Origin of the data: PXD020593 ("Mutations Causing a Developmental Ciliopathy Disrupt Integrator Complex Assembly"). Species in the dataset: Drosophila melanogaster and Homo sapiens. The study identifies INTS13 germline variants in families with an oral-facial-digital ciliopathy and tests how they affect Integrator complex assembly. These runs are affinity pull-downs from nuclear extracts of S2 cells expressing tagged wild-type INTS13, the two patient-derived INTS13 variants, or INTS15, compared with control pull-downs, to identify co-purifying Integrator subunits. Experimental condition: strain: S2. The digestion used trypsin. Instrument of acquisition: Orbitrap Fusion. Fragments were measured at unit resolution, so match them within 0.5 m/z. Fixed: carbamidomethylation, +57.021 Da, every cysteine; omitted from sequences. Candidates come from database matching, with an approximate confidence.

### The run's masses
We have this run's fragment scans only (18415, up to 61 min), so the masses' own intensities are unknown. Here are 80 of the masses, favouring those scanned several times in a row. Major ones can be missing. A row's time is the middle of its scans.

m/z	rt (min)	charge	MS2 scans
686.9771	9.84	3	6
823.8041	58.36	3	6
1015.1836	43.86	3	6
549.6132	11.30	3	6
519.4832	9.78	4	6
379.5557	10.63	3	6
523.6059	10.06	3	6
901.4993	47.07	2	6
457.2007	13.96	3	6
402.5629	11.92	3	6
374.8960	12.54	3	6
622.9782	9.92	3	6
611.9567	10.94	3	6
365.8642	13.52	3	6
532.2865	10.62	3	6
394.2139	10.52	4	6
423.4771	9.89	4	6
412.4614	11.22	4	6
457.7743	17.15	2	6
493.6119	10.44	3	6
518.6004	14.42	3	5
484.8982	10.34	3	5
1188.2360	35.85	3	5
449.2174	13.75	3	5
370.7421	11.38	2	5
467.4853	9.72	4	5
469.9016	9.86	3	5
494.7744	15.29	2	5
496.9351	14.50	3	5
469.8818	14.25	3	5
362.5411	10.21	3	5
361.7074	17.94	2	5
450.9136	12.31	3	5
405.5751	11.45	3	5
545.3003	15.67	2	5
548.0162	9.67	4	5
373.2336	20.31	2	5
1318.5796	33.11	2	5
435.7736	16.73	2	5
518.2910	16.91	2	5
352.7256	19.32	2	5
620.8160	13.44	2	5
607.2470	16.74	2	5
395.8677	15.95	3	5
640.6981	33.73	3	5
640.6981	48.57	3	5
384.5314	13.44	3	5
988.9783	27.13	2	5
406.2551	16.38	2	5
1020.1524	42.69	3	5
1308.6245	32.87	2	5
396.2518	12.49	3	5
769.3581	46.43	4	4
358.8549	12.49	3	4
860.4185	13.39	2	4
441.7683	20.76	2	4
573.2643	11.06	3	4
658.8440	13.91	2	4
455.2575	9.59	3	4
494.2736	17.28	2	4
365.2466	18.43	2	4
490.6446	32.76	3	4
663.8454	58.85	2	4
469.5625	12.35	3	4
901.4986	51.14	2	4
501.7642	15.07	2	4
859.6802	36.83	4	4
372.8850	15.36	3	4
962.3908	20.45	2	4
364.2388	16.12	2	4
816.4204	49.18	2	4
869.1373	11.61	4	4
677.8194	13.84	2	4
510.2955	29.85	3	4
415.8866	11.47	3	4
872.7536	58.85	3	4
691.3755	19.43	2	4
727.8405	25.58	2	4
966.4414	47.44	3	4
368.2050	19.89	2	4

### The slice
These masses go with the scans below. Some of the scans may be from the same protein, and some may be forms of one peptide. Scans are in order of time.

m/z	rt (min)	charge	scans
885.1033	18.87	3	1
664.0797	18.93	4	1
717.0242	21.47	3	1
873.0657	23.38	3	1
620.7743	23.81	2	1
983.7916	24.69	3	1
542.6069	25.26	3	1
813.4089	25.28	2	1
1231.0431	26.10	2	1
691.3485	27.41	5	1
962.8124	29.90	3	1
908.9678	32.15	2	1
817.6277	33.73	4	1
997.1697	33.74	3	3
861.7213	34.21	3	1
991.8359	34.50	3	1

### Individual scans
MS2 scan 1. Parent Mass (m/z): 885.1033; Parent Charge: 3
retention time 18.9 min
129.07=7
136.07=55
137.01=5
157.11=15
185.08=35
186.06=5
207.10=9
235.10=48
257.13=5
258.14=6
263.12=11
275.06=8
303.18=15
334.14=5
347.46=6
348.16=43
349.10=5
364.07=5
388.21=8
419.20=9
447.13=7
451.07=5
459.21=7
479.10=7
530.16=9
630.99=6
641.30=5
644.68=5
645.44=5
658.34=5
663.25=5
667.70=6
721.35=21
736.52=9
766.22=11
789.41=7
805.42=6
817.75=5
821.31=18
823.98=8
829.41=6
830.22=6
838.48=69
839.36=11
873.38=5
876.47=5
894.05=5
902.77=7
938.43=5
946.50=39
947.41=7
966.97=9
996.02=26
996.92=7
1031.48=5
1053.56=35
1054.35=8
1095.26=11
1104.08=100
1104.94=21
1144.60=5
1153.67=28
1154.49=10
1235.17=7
Potential peptides:
1. IAYVTDVSEPHPSNSNHFQAALQK, 99%
Annotated peaks: 129.07 (y1-18), 136.07 (immonium Y), 157.11 (a2), 185.08 (b2), 257.13 (y2-18), 258.14 (y2-17), 275.06 (y2), 348.16 (b3), 388.21 (y3), 419.20 (a4), 447.13 (b4), 459.21 (y4), 530.16 (y5), 641.30 (y6-17), 645.44 (b6-18), 658.34 (y6), 663.25 (b6), 721.35 (y13^2), 736.52 (y20^3), 805.42 (y7), 821.31 (a8), 823.98 (y22^3), 838.48 (y15^2), 946.50 (y17^2), 996.02 (y18^2), 1053.56 (y19^2), 1095.26 (y20-18^2), 1104.08 (y20^2), 1153.67 (y21^2), 1235.17 (y22^2)

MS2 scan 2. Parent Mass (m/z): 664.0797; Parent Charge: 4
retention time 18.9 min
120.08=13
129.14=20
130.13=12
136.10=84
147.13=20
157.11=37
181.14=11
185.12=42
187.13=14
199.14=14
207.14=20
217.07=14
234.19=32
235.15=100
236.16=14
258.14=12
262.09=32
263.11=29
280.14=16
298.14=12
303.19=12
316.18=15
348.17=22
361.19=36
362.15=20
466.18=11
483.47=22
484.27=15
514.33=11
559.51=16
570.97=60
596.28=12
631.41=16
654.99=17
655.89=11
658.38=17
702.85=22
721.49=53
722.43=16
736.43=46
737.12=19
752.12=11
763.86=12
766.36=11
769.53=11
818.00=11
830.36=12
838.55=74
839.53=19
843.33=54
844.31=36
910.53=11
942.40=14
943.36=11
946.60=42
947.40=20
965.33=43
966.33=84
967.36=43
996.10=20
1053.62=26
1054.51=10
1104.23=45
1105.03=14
Same neutral mass as scan 1, at another charge and at about the same time. The peaks in common include scan 1's b3, y6, y13^2, y15^2, y17^2, y18^2, y20^2 and y20^3.
Potential peptides:
1. IAYVTDVSEPHPSNSNHFQAALQK, 99%
Annotated peaks: 120.08 (immonium F), 129.14 (y1-18), 136.10 (immonium Y), 147.13 (y1), 157.11 (a2), 185.12 (b2), 258.14 (y2-17), 348.17 (b3), 559.51 (y15^3), 631.41 (y17^3), 658.38 (y6), 702.85 (y19^3 or b19-18^3), 721.49 (y13^2), 736.43 (y20^3), 769.53 (y21^3), 838.55 (y15^2), 942.40 (y8), 946.60 (y17^2), 996.10 (y18^2), 1053.62 (y19^2 or b19-18^2), 1104.23 (y20^2)

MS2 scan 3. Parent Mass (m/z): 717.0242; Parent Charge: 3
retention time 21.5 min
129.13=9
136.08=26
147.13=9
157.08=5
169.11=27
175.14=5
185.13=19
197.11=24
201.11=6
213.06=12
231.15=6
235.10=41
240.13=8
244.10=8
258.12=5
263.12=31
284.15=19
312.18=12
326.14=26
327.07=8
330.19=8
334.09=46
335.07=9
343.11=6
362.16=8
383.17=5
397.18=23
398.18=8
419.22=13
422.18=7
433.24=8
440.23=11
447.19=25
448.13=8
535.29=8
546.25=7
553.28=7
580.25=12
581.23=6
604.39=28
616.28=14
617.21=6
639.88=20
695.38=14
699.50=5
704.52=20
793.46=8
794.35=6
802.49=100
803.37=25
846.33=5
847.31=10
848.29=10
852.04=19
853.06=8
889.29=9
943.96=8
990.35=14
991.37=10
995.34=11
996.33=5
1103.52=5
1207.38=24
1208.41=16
Potential peptides:
1. YVALVPVEAPDNGEDKNYR, 99%
Annotated peaks: 136.08 (immonium Y), 157.08 (y1-18), 175.14 (y1), 235.10 (a2), 263.12 (b2), 334.09 (b3), 419.22 (a4), 447.19 (b4), 448.13 (b4 iso1), 535.29 (y14^3), 546.25 (b5), 580.25 (y4), 581.23 (y4 iso1), 604.39 (y10^2), 639.88 (y11^2), 695.38 (y5), 704.52 (y12^2), 793.46 (y14-18^2), 802.49 (y14^2), 852.04 (y15^2), 943.96 (y17^2), 995.34 (y8), 996.33 (y8 iso1), 1207.38 (y10), 1208.41 (y10 iso1)

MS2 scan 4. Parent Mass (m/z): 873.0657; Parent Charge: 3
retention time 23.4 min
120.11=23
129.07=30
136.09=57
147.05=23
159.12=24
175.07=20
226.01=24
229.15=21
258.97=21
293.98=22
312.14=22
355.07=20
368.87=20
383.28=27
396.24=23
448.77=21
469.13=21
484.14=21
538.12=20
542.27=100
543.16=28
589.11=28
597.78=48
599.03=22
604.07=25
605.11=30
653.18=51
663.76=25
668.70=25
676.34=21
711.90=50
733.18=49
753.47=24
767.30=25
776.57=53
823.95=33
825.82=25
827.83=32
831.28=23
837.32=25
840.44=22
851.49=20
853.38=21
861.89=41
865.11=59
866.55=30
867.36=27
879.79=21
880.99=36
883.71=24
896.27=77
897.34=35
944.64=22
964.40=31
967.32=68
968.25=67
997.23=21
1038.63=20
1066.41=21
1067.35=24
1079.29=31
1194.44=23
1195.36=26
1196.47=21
Potential peptides:
1. RAAENPPEVDDVEEVAYEYEHR, 99%
Annotated peaks: 129.07 (a1), 136.09 (immonium Y), 175.07 (y1), 312.14 (y2), 368.87 (b7^2), 448.77 (y6^2), 484.14 (y7^2), 542.27 (b5), 543.16 (b5 iso1), 597.78 (b11^2), 604.07 (y4), 711.90 (b13^2), 733.18 (y5), 767.30 (b14-18^2), 776.57 (b14^2), 825.82 (b15^2), 827.83 (y13^2), 837.32 (a8), 861.89 (b16^2), 896.27 (y6), 897.34 (y6 iso1), 964.40 (b9), 967.32 (y7), 1038.63 (y17^2), 1066.41 (y8), 1079.29 (b10), 1194.44 (b11), 1195.36 (y9 or y20^2)

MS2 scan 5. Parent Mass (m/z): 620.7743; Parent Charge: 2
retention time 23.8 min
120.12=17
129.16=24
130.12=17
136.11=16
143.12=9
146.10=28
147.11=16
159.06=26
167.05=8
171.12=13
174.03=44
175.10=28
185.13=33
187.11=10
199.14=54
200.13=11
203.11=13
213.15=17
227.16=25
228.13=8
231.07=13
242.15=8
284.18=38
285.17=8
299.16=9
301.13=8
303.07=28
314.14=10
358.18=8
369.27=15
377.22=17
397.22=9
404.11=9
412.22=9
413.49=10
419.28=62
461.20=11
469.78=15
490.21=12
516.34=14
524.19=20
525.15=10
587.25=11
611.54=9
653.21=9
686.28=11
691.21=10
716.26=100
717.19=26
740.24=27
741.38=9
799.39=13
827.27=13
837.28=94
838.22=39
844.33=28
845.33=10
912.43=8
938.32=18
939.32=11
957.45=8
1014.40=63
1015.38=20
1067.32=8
Potential peptides:
1. [Acetyl]-METPSEFTEK, 99%
Annotated peaks: 120.12 (immonium F), 174.03 (b1), 303.07 (b2), 377.22 (y3), 404.11 (b3), 419.28 (y7^2), 469.78 (y8^2), 524.19 (y4), 611.54 (p-18^2), 653.21 (y5), 740.24 (y6), 741.38 (y6 iso1), 837.28 (y7), 838.22 (y7 iso1), 938.32 (y8), 939.32 (y8 iso1), 1067.32 (y9)

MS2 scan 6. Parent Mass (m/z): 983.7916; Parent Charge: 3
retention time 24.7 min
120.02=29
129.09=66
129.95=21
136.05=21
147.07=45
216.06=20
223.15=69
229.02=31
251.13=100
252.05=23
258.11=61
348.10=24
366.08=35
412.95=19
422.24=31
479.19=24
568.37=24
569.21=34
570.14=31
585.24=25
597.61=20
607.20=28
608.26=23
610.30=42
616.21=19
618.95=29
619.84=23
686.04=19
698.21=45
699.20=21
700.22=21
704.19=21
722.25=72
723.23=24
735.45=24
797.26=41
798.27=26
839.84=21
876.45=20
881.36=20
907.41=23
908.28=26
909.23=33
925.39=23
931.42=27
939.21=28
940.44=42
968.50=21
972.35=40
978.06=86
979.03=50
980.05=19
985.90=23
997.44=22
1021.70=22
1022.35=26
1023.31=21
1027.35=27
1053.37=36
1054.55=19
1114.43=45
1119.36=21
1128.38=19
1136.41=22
Potential peptides:
1. HLDLQDWNNTENTADEQKVEFFQK, 99%
Annotated peaks: 120.02 (immonium F), 129.09 (y1-18), 147.07 (y1), 223.15 (a2), 251.13 (b2), 348.10 (b3-18), 366.08 (b3), 422.24 (y3), 479.19 (b4), 569.21 (y4), 607.20 (b5), 698.21 (y5), 699.20 (y5 iso1), 704.19 (b6-18), 722.25 (b6), 723.23 (b6 iso1), 735.45 (y12^2), 797.26 (y6), 798.27 (y6 iso1), 907.41 (y15^2 or y7-18), 908.28 (b7), 925.39 (y7), 978.06 (p-18^3), 1021.70 (y17^2), 1022.35 (b8), 1023.31 (b8 iso1), 1053.37 (y8), 1054.55 (y8 iso1), 1114.43 (y18^2), 1119.36 (b9-17), 1136.41 (b9)

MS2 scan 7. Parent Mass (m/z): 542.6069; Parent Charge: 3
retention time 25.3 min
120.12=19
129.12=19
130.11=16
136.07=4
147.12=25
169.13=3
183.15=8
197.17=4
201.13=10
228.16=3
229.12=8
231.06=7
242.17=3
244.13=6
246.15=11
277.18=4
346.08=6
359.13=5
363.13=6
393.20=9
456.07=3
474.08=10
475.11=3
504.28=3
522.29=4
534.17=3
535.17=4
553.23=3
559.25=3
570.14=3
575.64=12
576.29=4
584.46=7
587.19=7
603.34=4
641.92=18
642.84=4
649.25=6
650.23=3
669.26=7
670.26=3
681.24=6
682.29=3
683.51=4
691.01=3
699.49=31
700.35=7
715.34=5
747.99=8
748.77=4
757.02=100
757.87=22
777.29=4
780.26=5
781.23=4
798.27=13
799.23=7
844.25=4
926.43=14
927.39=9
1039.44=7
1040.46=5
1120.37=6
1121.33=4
Potential peptides:
1. IDDDQLKEFEFVK, 99%
Annotated peaks: 120.12 (immonium F), 129.12 (y1-18), 147.12 (y1), 197.17 (y3^2), 201.13 (a2), 228.16 (y2-18), 229.12 (b2), 246.15 (y2), 393.20 (y3), 504.28 (y4-18), 522.29 (y4), 570.14 (b5-17), 584.46 (y9^2), 587.19 (b5), 641.92 (y10^2), 669.26 (y5), 670.26 (y5 iso1), 699.49 (y11^2), 757.02 (y12^2), 798.27 (y6), 799.23 (y6 iso1), 926.43 (y7), 927.39 (y7 iso1), 1039.44 (y8), 1040.46 (y8 iso1)

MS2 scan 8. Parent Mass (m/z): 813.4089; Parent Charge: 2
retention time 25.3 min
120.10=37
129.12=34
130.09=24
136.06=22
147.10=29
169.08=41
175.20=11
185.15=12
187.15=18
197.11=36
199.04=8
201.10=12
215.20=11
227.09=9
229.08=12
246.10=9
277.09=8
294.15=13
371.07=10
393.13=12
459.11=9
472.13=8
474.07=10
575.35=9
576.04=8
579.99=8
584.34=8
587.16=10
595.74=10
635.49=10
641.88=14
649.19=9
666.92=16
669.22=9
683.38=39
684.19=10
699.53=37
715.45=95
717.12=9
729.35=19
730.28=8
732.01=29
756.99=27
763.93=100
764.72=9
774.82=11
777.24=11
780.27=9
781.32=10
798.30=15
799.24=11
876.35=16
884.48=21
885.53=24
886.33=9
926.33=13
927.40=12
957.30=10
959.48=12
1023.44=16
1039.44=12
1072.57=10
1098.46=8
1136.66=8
The same neutral mass as scan 7, at another charge and at about the same time. Shared peaks include that scan's y5, y6, y7, y8, y9^2, y10^2, y11^2 and y12^2.
Potential peptides:
1. IDDDQLKEFEFVK, 99%
Annotated peaks: 120.10 (immonium F), 129.12 (y1-18), 147.10 (y1), 201.10 (a2), 229.08 (b2), 246.10 (y2), 393.13 (y3), 459.11 (b4), 584.34 (y9^2), 587.16 (b5), 641.88 (y10^2), 669.22 (y5), 699.53 (y11^2), 756.99 (y12^2), 781.32 (y6-17), 798.30 (y6), 926.33 (y7), 957.30 (b8), 1039.44 (y8)

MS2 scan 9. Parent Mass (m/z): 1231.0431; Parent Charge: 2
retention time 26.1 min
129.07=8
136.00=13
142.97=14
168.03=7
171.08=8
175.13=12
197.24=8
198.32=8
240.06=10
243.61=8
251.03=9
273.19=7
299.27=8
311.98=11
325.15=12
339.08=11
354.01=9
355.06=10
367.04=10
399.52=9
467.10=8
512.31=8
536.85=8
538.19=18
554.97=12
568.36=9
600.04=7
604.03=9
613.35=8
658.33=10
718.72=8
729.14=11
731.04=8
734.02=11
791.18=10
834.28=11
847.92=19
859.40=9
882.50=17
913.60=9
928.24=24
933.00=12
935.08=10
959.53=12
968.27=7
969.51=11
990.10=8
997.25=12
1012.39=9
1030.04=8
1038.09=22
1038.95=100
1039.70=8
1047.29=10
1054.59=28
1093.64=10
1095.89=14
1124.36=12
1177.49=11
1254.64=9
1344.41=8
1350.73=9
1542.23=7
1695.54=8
Relative to scan 4, this peptide measures about 156.10 Da lighter. Shared peaks include scan 4's y1, y2, y4 and y17^2.
Potential peptides:
1. AAENPPEVDDVEEVAYEYEHR, 90%
Annotated peaks: 136.00 (immonium Y), 142.97 (b2), 175.13 (y1), 311.98 (y2), 604.03 (y4), 791.18 (b8-17), 990.10 (y16^2), 1038.95 (y17^2), 1177.49 (y9-18)

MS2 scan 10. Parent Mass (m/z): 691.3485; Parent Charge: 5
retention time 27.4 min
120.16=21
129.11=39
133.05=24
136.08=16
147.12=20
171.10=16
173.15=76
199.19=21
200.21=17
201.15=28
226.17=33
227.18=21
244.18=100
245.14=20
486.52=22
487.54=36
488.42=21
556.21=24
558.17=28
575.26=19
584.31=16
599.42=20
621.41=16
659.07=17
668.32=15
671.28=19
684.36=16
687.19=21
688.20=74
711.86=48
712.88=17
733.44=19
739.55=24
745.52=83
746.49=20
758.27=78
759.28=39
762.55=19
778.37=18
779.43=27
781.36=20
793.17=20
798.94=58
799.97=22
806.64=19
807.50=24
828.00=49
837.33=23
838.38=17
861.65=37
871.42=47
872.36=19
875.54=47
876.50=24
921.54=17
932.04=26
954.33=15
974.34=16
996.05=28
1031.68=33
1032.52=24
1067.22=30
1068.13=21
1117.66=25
Potential peptides:
1. SLNKDEALTSCTAAQLHFILQHHFDVTMPK, 99%
Annotated peaks: 120.16 (immonium F), 129.11 (y1-18), 147.12 (y1), 173.15 (a2), 201.15 (b2), 226.17 (y2-18), 244.18 (y2), 556.21 (y9^2), 558.17 (b5), 575.26 (y5), 687.19 (b6), 711.86 (y18^3), 745.52 (y19^3), 758.27 (b7), 759.28 (b7 iso1), 798.94 (y20^3), 828.00 (y21^3), 837.33 (y7), 861.65 (y22^3), 871.42 (b8), 872.36 (b8 iso1), 875.54 (y14^2), 932.04 (y15^2), 974.34 (y8), 996.05 (y16^2), 1031.68 (y17^2), 1067.22 (y18^2), 1117.66 (y19^2)

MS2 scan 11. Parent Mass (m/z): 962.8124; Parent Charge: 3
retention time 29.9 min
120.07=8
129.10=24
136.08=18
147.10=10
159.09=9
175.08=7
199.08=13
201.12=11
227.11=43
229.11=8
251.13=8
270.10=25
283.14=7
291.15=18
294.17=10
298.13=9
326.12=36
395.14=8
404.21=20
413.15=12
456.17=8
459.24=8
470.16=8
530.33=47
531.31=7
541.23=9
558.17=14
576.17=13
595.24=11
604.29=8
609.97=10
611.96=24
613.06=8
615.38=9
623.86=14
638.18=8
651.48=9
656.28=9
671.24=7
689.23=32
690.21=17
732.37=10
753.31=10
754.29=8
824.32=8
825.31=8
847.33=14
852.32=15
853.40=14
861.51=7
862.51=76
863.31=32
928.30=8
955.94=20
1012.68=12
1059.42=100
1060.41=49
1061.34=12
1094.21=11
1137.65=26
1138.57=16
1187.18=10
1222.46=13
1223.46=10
Potential peptides:
1. SSLPEVSYIKPANFMYPDDQSIIGSK, 99%
Annotated peaks: 120.07 (immonium F), 129.10 (y1-18), 136.08 (immonium Y), 147.10 (y1), 175.08 (b2), 270.10 (b3-18), 291.15 (y3), 404.21 (y4), 530.33 (y10^2), 595.24 (b6-18), 604.29 (y6), 611.96 (y11^2), 732.37 (y7), 847.33 (y8), 955.94 (y17^2), 1012.68 (y18^2), 1059.42 (y10), 1060.41 (y10 iso1), 1094.21 (y19^2), 1137.65 (y20^2), 1187.18 (y21^2), 1222.46 (y11), 1223.46 (y11 iso1)

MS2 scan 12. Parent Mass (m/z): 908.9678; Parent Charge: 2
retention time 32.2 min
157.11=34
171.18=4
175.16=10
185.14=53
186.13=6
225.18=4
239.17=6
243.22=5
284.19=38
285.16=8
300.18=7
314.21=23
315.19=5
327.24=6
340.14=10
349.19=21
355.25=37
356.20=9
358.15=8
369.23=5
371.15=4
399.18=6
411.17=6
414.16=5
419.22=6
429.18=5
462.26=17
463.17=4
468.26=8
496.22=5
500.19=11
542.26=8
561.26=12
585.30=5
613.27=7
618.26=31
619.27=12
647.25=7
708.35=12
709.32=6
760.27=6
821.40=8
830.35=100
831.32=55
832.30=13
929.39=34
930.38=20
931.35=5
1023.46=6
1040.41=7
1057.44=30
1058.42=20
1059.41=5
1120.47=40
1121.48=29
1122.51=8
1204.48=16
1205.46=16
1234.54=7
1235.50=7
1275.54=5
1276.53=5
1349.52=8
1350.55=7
Potential peptides:
1. AIELDAFQVPDAQMLR, 98%
Annotated peaks: 157.11 (a2), 175.16 (y1), 185.14 (b2), 314.21 (b3), 399.18 (a4), 419.22 (y3), 542.26 (b5), 585.30 (a6), 613.27 (b6), 618.26 (y5), 619.27 (y5 iso1), 760.27 (b7), 830.35 (y7), 831.32 (y7 iso1), 929.39 (y8), 930.38 (y8 iso1), 1040.41 (y9-17), 1057.44 (y9), 1058.42 (y9 iso1), 1204.48 (y10), 1275.54 (y11), 1276.53 (y11 iso1)

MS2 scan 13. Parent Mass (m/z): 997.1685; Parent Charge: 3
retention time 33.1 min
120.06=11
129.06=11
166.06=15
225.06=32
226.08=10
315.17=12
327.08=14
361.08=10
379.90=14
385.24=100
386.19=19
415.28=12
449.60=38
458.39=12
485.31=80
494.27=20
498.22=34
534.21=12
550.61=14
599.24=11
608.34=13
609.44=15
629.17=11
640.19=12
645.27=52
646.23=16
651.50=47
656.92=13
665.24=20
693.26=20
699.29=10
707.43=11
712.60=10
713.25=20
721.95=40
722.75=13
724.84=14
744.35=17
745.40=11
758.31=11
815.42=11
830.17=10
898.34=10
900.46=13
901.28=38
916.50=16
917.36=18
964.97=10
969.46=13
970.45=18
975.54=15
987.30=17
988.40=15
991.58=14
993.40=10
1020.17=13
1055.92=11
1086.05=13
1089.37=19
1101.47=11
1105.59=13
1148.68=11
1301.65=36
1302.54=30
Potential peptides:
1. HSPPPLEASALDNIVM[Oxidation]PDNCAVFLPLR, 99%
Annotated peaks: 120.06 (immonium F), 225.06 (b2), 315.17 (b6^2), 379.90 (b7^2), 385.24 (y3), 386.19 (y3 iso1), 415.28 (b8^2), 494.27 (b10^2), 498.22 (y4), 550.61 (b11^2), 608.34 (b12^2), 629.17 (b6), 645.27 (y5), 646.23 (y5 iso1), 651.50 (y11^2), 665.24 (b13^2), 721.95 (b14^2), 724.84 (y12^2), 744.35 (y6), 758.31 (b7), 815.42 (y7), 898.34 (b9-18), 916.50 (b9), 969.46 (b10-18), 975.54 (y8), 987.30 (b10), 1089.37 (y9), 1301.65 (y11), 1302.54 (y11 iso1)

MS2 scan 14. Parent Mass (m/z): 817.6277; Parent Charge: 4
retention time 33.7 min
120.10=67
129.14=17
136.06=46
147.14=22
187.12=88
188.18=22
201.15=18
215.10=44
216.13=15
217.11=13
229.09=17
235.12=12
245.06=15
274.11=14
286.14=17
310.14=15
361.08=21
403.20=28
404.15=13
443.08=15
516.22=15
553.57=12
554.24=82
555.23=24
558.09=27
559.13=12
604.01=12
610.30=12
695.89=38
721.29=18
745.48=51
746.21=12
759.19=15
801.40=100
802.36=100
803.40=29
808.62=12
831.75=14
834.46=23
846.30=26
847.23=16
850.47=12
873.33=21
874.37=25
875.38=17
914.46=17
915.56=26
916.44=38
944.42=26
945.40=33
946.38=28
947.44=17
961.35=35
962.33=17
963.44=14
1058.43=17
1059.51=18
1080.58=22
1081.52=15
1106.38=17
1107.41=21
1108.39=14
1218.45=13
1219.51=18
Potential peptides:
1. ASDLEGKEFEFHVIPMVDDFDYEPFYK, 98%
Annotated peaks: 120.10 (immonium F), 129.14 (y1-18), 136.06 (immonium Y), 147.14 (y1), 229.09 (y3^2), 274.11 (b3), 310.14 (y2), 516.22 (b5), 554.24 (y4), 695.89 (b12^2), 745.48 (b13^2), 846.30 (y6), 847.23 (y6 iso1), 850.47 (b15^2), 944.42 (y7-17), 961.35 (y7), 962.33 (y7 iso1), 1080.58 (b19^2), 1106.38 (b10), 1219.51 (y19^2)

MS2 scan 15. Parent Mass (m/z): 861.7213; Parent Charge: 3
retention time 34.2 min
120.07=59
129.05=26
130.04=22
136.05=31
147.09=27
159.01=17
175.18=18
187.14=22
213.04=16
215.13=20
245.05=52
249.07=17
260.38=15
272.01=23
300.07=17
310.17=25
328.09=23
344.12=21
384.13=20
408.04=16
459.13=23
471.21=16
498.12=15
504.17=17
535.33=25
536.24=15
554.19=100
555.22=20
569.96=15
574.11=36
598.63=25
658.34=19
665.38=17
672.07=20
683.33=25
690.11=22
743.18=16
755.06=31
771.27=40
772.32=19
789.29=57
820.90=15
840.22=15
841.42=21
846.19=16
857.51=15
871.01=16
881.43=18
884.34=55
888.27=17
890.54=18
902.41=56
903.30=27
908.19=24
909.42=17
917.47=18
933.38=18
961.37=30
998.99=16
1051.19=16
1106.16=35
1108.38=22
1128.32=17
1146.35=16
Against scan 14, the neutral mass is about 684.34 Da lighter. Recurring here: that scan's y1, y2, y4 and y7.
Potential peptides:
1. EFEFHVIPM[Oxidation]VDDFDYEPFYK, 99%
Annotated peaks: 120.07 (immonium F), 129.05 (y1-18), 136.05 (immonium Y), 147.09 (y1), 249.07 (a2), 310.17 (y2), 554.19 (y4), 555.22 (y4 iso1), 574.11 (b9^2), 683.33 (y5), 771.27 (b6-18), 772.32 (b6-18 iso1), 789.29 (b6), 841.42 (y13^2), 884.34 (b7-18), 902.41 (b7), 903.30 (b7 iso1), 961.37 (y7), 1108.38 (y8)

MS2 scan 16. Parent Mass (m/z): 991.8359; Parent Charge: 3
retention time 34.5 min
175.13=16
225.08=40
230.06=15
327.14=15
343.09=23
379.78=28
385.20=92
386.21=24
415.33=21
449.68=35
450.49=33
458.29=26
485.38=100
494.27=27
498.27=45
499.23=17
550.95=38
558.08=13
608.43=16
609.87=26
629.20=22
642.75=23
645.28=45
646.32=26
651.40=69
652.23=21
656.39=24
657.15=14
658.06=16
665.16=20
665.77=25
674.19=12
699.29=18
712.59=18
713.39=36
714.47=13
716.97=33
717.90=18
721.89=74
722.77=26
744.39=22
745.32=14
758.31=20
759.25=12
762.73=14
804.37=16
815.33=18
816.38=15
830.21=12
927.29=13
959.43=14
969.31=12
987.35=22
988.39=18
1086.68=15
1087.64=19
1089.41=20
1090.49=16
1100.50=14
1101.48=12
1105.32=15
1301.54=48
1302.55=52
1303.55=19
Against scan 13, this peptide measures about 16.00 Da lighter. The peaks in common include scan 13's y3, y4, y5, y6, y7, y9, y11 and y11^2. Shifted by that mass, divided by the ion's charge: scan 13's y12^2 to 716.97.
Potential peptides:
1. HSPPPLEASALDNIVMPDNCAVFLPLR, 99%
Annotated peaks: 175.13 (y1), 225.08 (b2), 379.78 (b7^2), 385.20 (y3), 386.21 (y3 iso1), 415.33 (b8^2), 494.27 (b10^2), 498.27 (y4), 499.23 (y4 iso1), 550.95 (b11^2), 608.43 (b12^2), 629.20 (b6), 645.28 (y5), 646.32 (y5 iso1), 651.40 (y11^2), 656.39 (b13-18^2), 665.77 (b13^2), 716.97 (y12^2), 721.89 (b14^2), 744.39 (y6), 745.32 (y6 iso1), 758.31 (b7), 759.25 (b7 iso1), 815.33 (y7), 959.43 (a10), 987.35 (b10), 1089.41 (y9), 1090.49 (y9 iso1), 1100.50 (b11), 1101.48 (b11 iso1), 1301.54 (y11)

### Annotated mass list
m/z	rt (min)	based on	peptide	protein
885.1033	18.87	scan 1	IAYVTDVSEPHPSNSNHFQAALQK	a variant or close relative of Irbp
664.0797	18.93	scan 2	IAYVTDVSEPHPSNSNHFQAALQK	a variant or close relative of Irbp
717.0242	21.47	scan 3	YVALVPVEAPDNGEDKNYR	Irbp
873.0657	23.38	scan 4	RAAENPPEVDDVEEVAYEYEHR	qkr58E-3
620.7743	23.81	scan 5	[Acetyl]-METPSEFTEK	qkr58E-3
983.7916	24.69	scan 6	HLDLQDWNNTENTADEQKVEFFQK	Irbp
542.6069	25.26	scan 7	IDDDQLKEFEFVK	Irbp
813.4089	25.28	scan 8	IDDDQLKEFEFVK	Irbp
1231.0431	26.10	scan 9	AAENPPEVDDVEEVAYEYEHR	qkr58E-3
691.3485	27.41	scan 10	SLNKDEALTSCTAAQLHFILQHHFDVTMPK	Irbp
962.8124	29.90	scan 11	SSLPEVSYIKPANFMYPDDQSIIGSK	Irbp
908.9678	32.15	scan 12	AIELDAFQVPDAQMLR	Irbp
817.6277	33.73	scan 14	ASDLEGKEFEFHVIPMVDDFDYEPFYK	Irbp
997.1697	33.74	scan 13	HSPPPLEASALDNIVM[Oxidation]PDNCAVFLPLR	Irbp
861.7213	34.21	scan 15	EFEFHVIPM[Oxidation]VDDFDYEPFYK	Irbp
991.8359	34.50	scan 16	HSPPPLEASALDNIVMPDNCAVFLPLR	Irbp

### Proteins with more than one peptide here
- Scans 1, 2, 3, 6, 7, 8, 10, 11, 12, 13, 14, 15 and 16: 10 peptides of ATP-dependent DNA helicase 2 subunit 1 (Irbp, Q23976) or of its close relatives.
- Scans 4, 5 and 9: 3 peptides of LD46502p (qkr58E-3, Q95TJ8). These scans cover residues 4-13 and 241-262 of its 320 residues.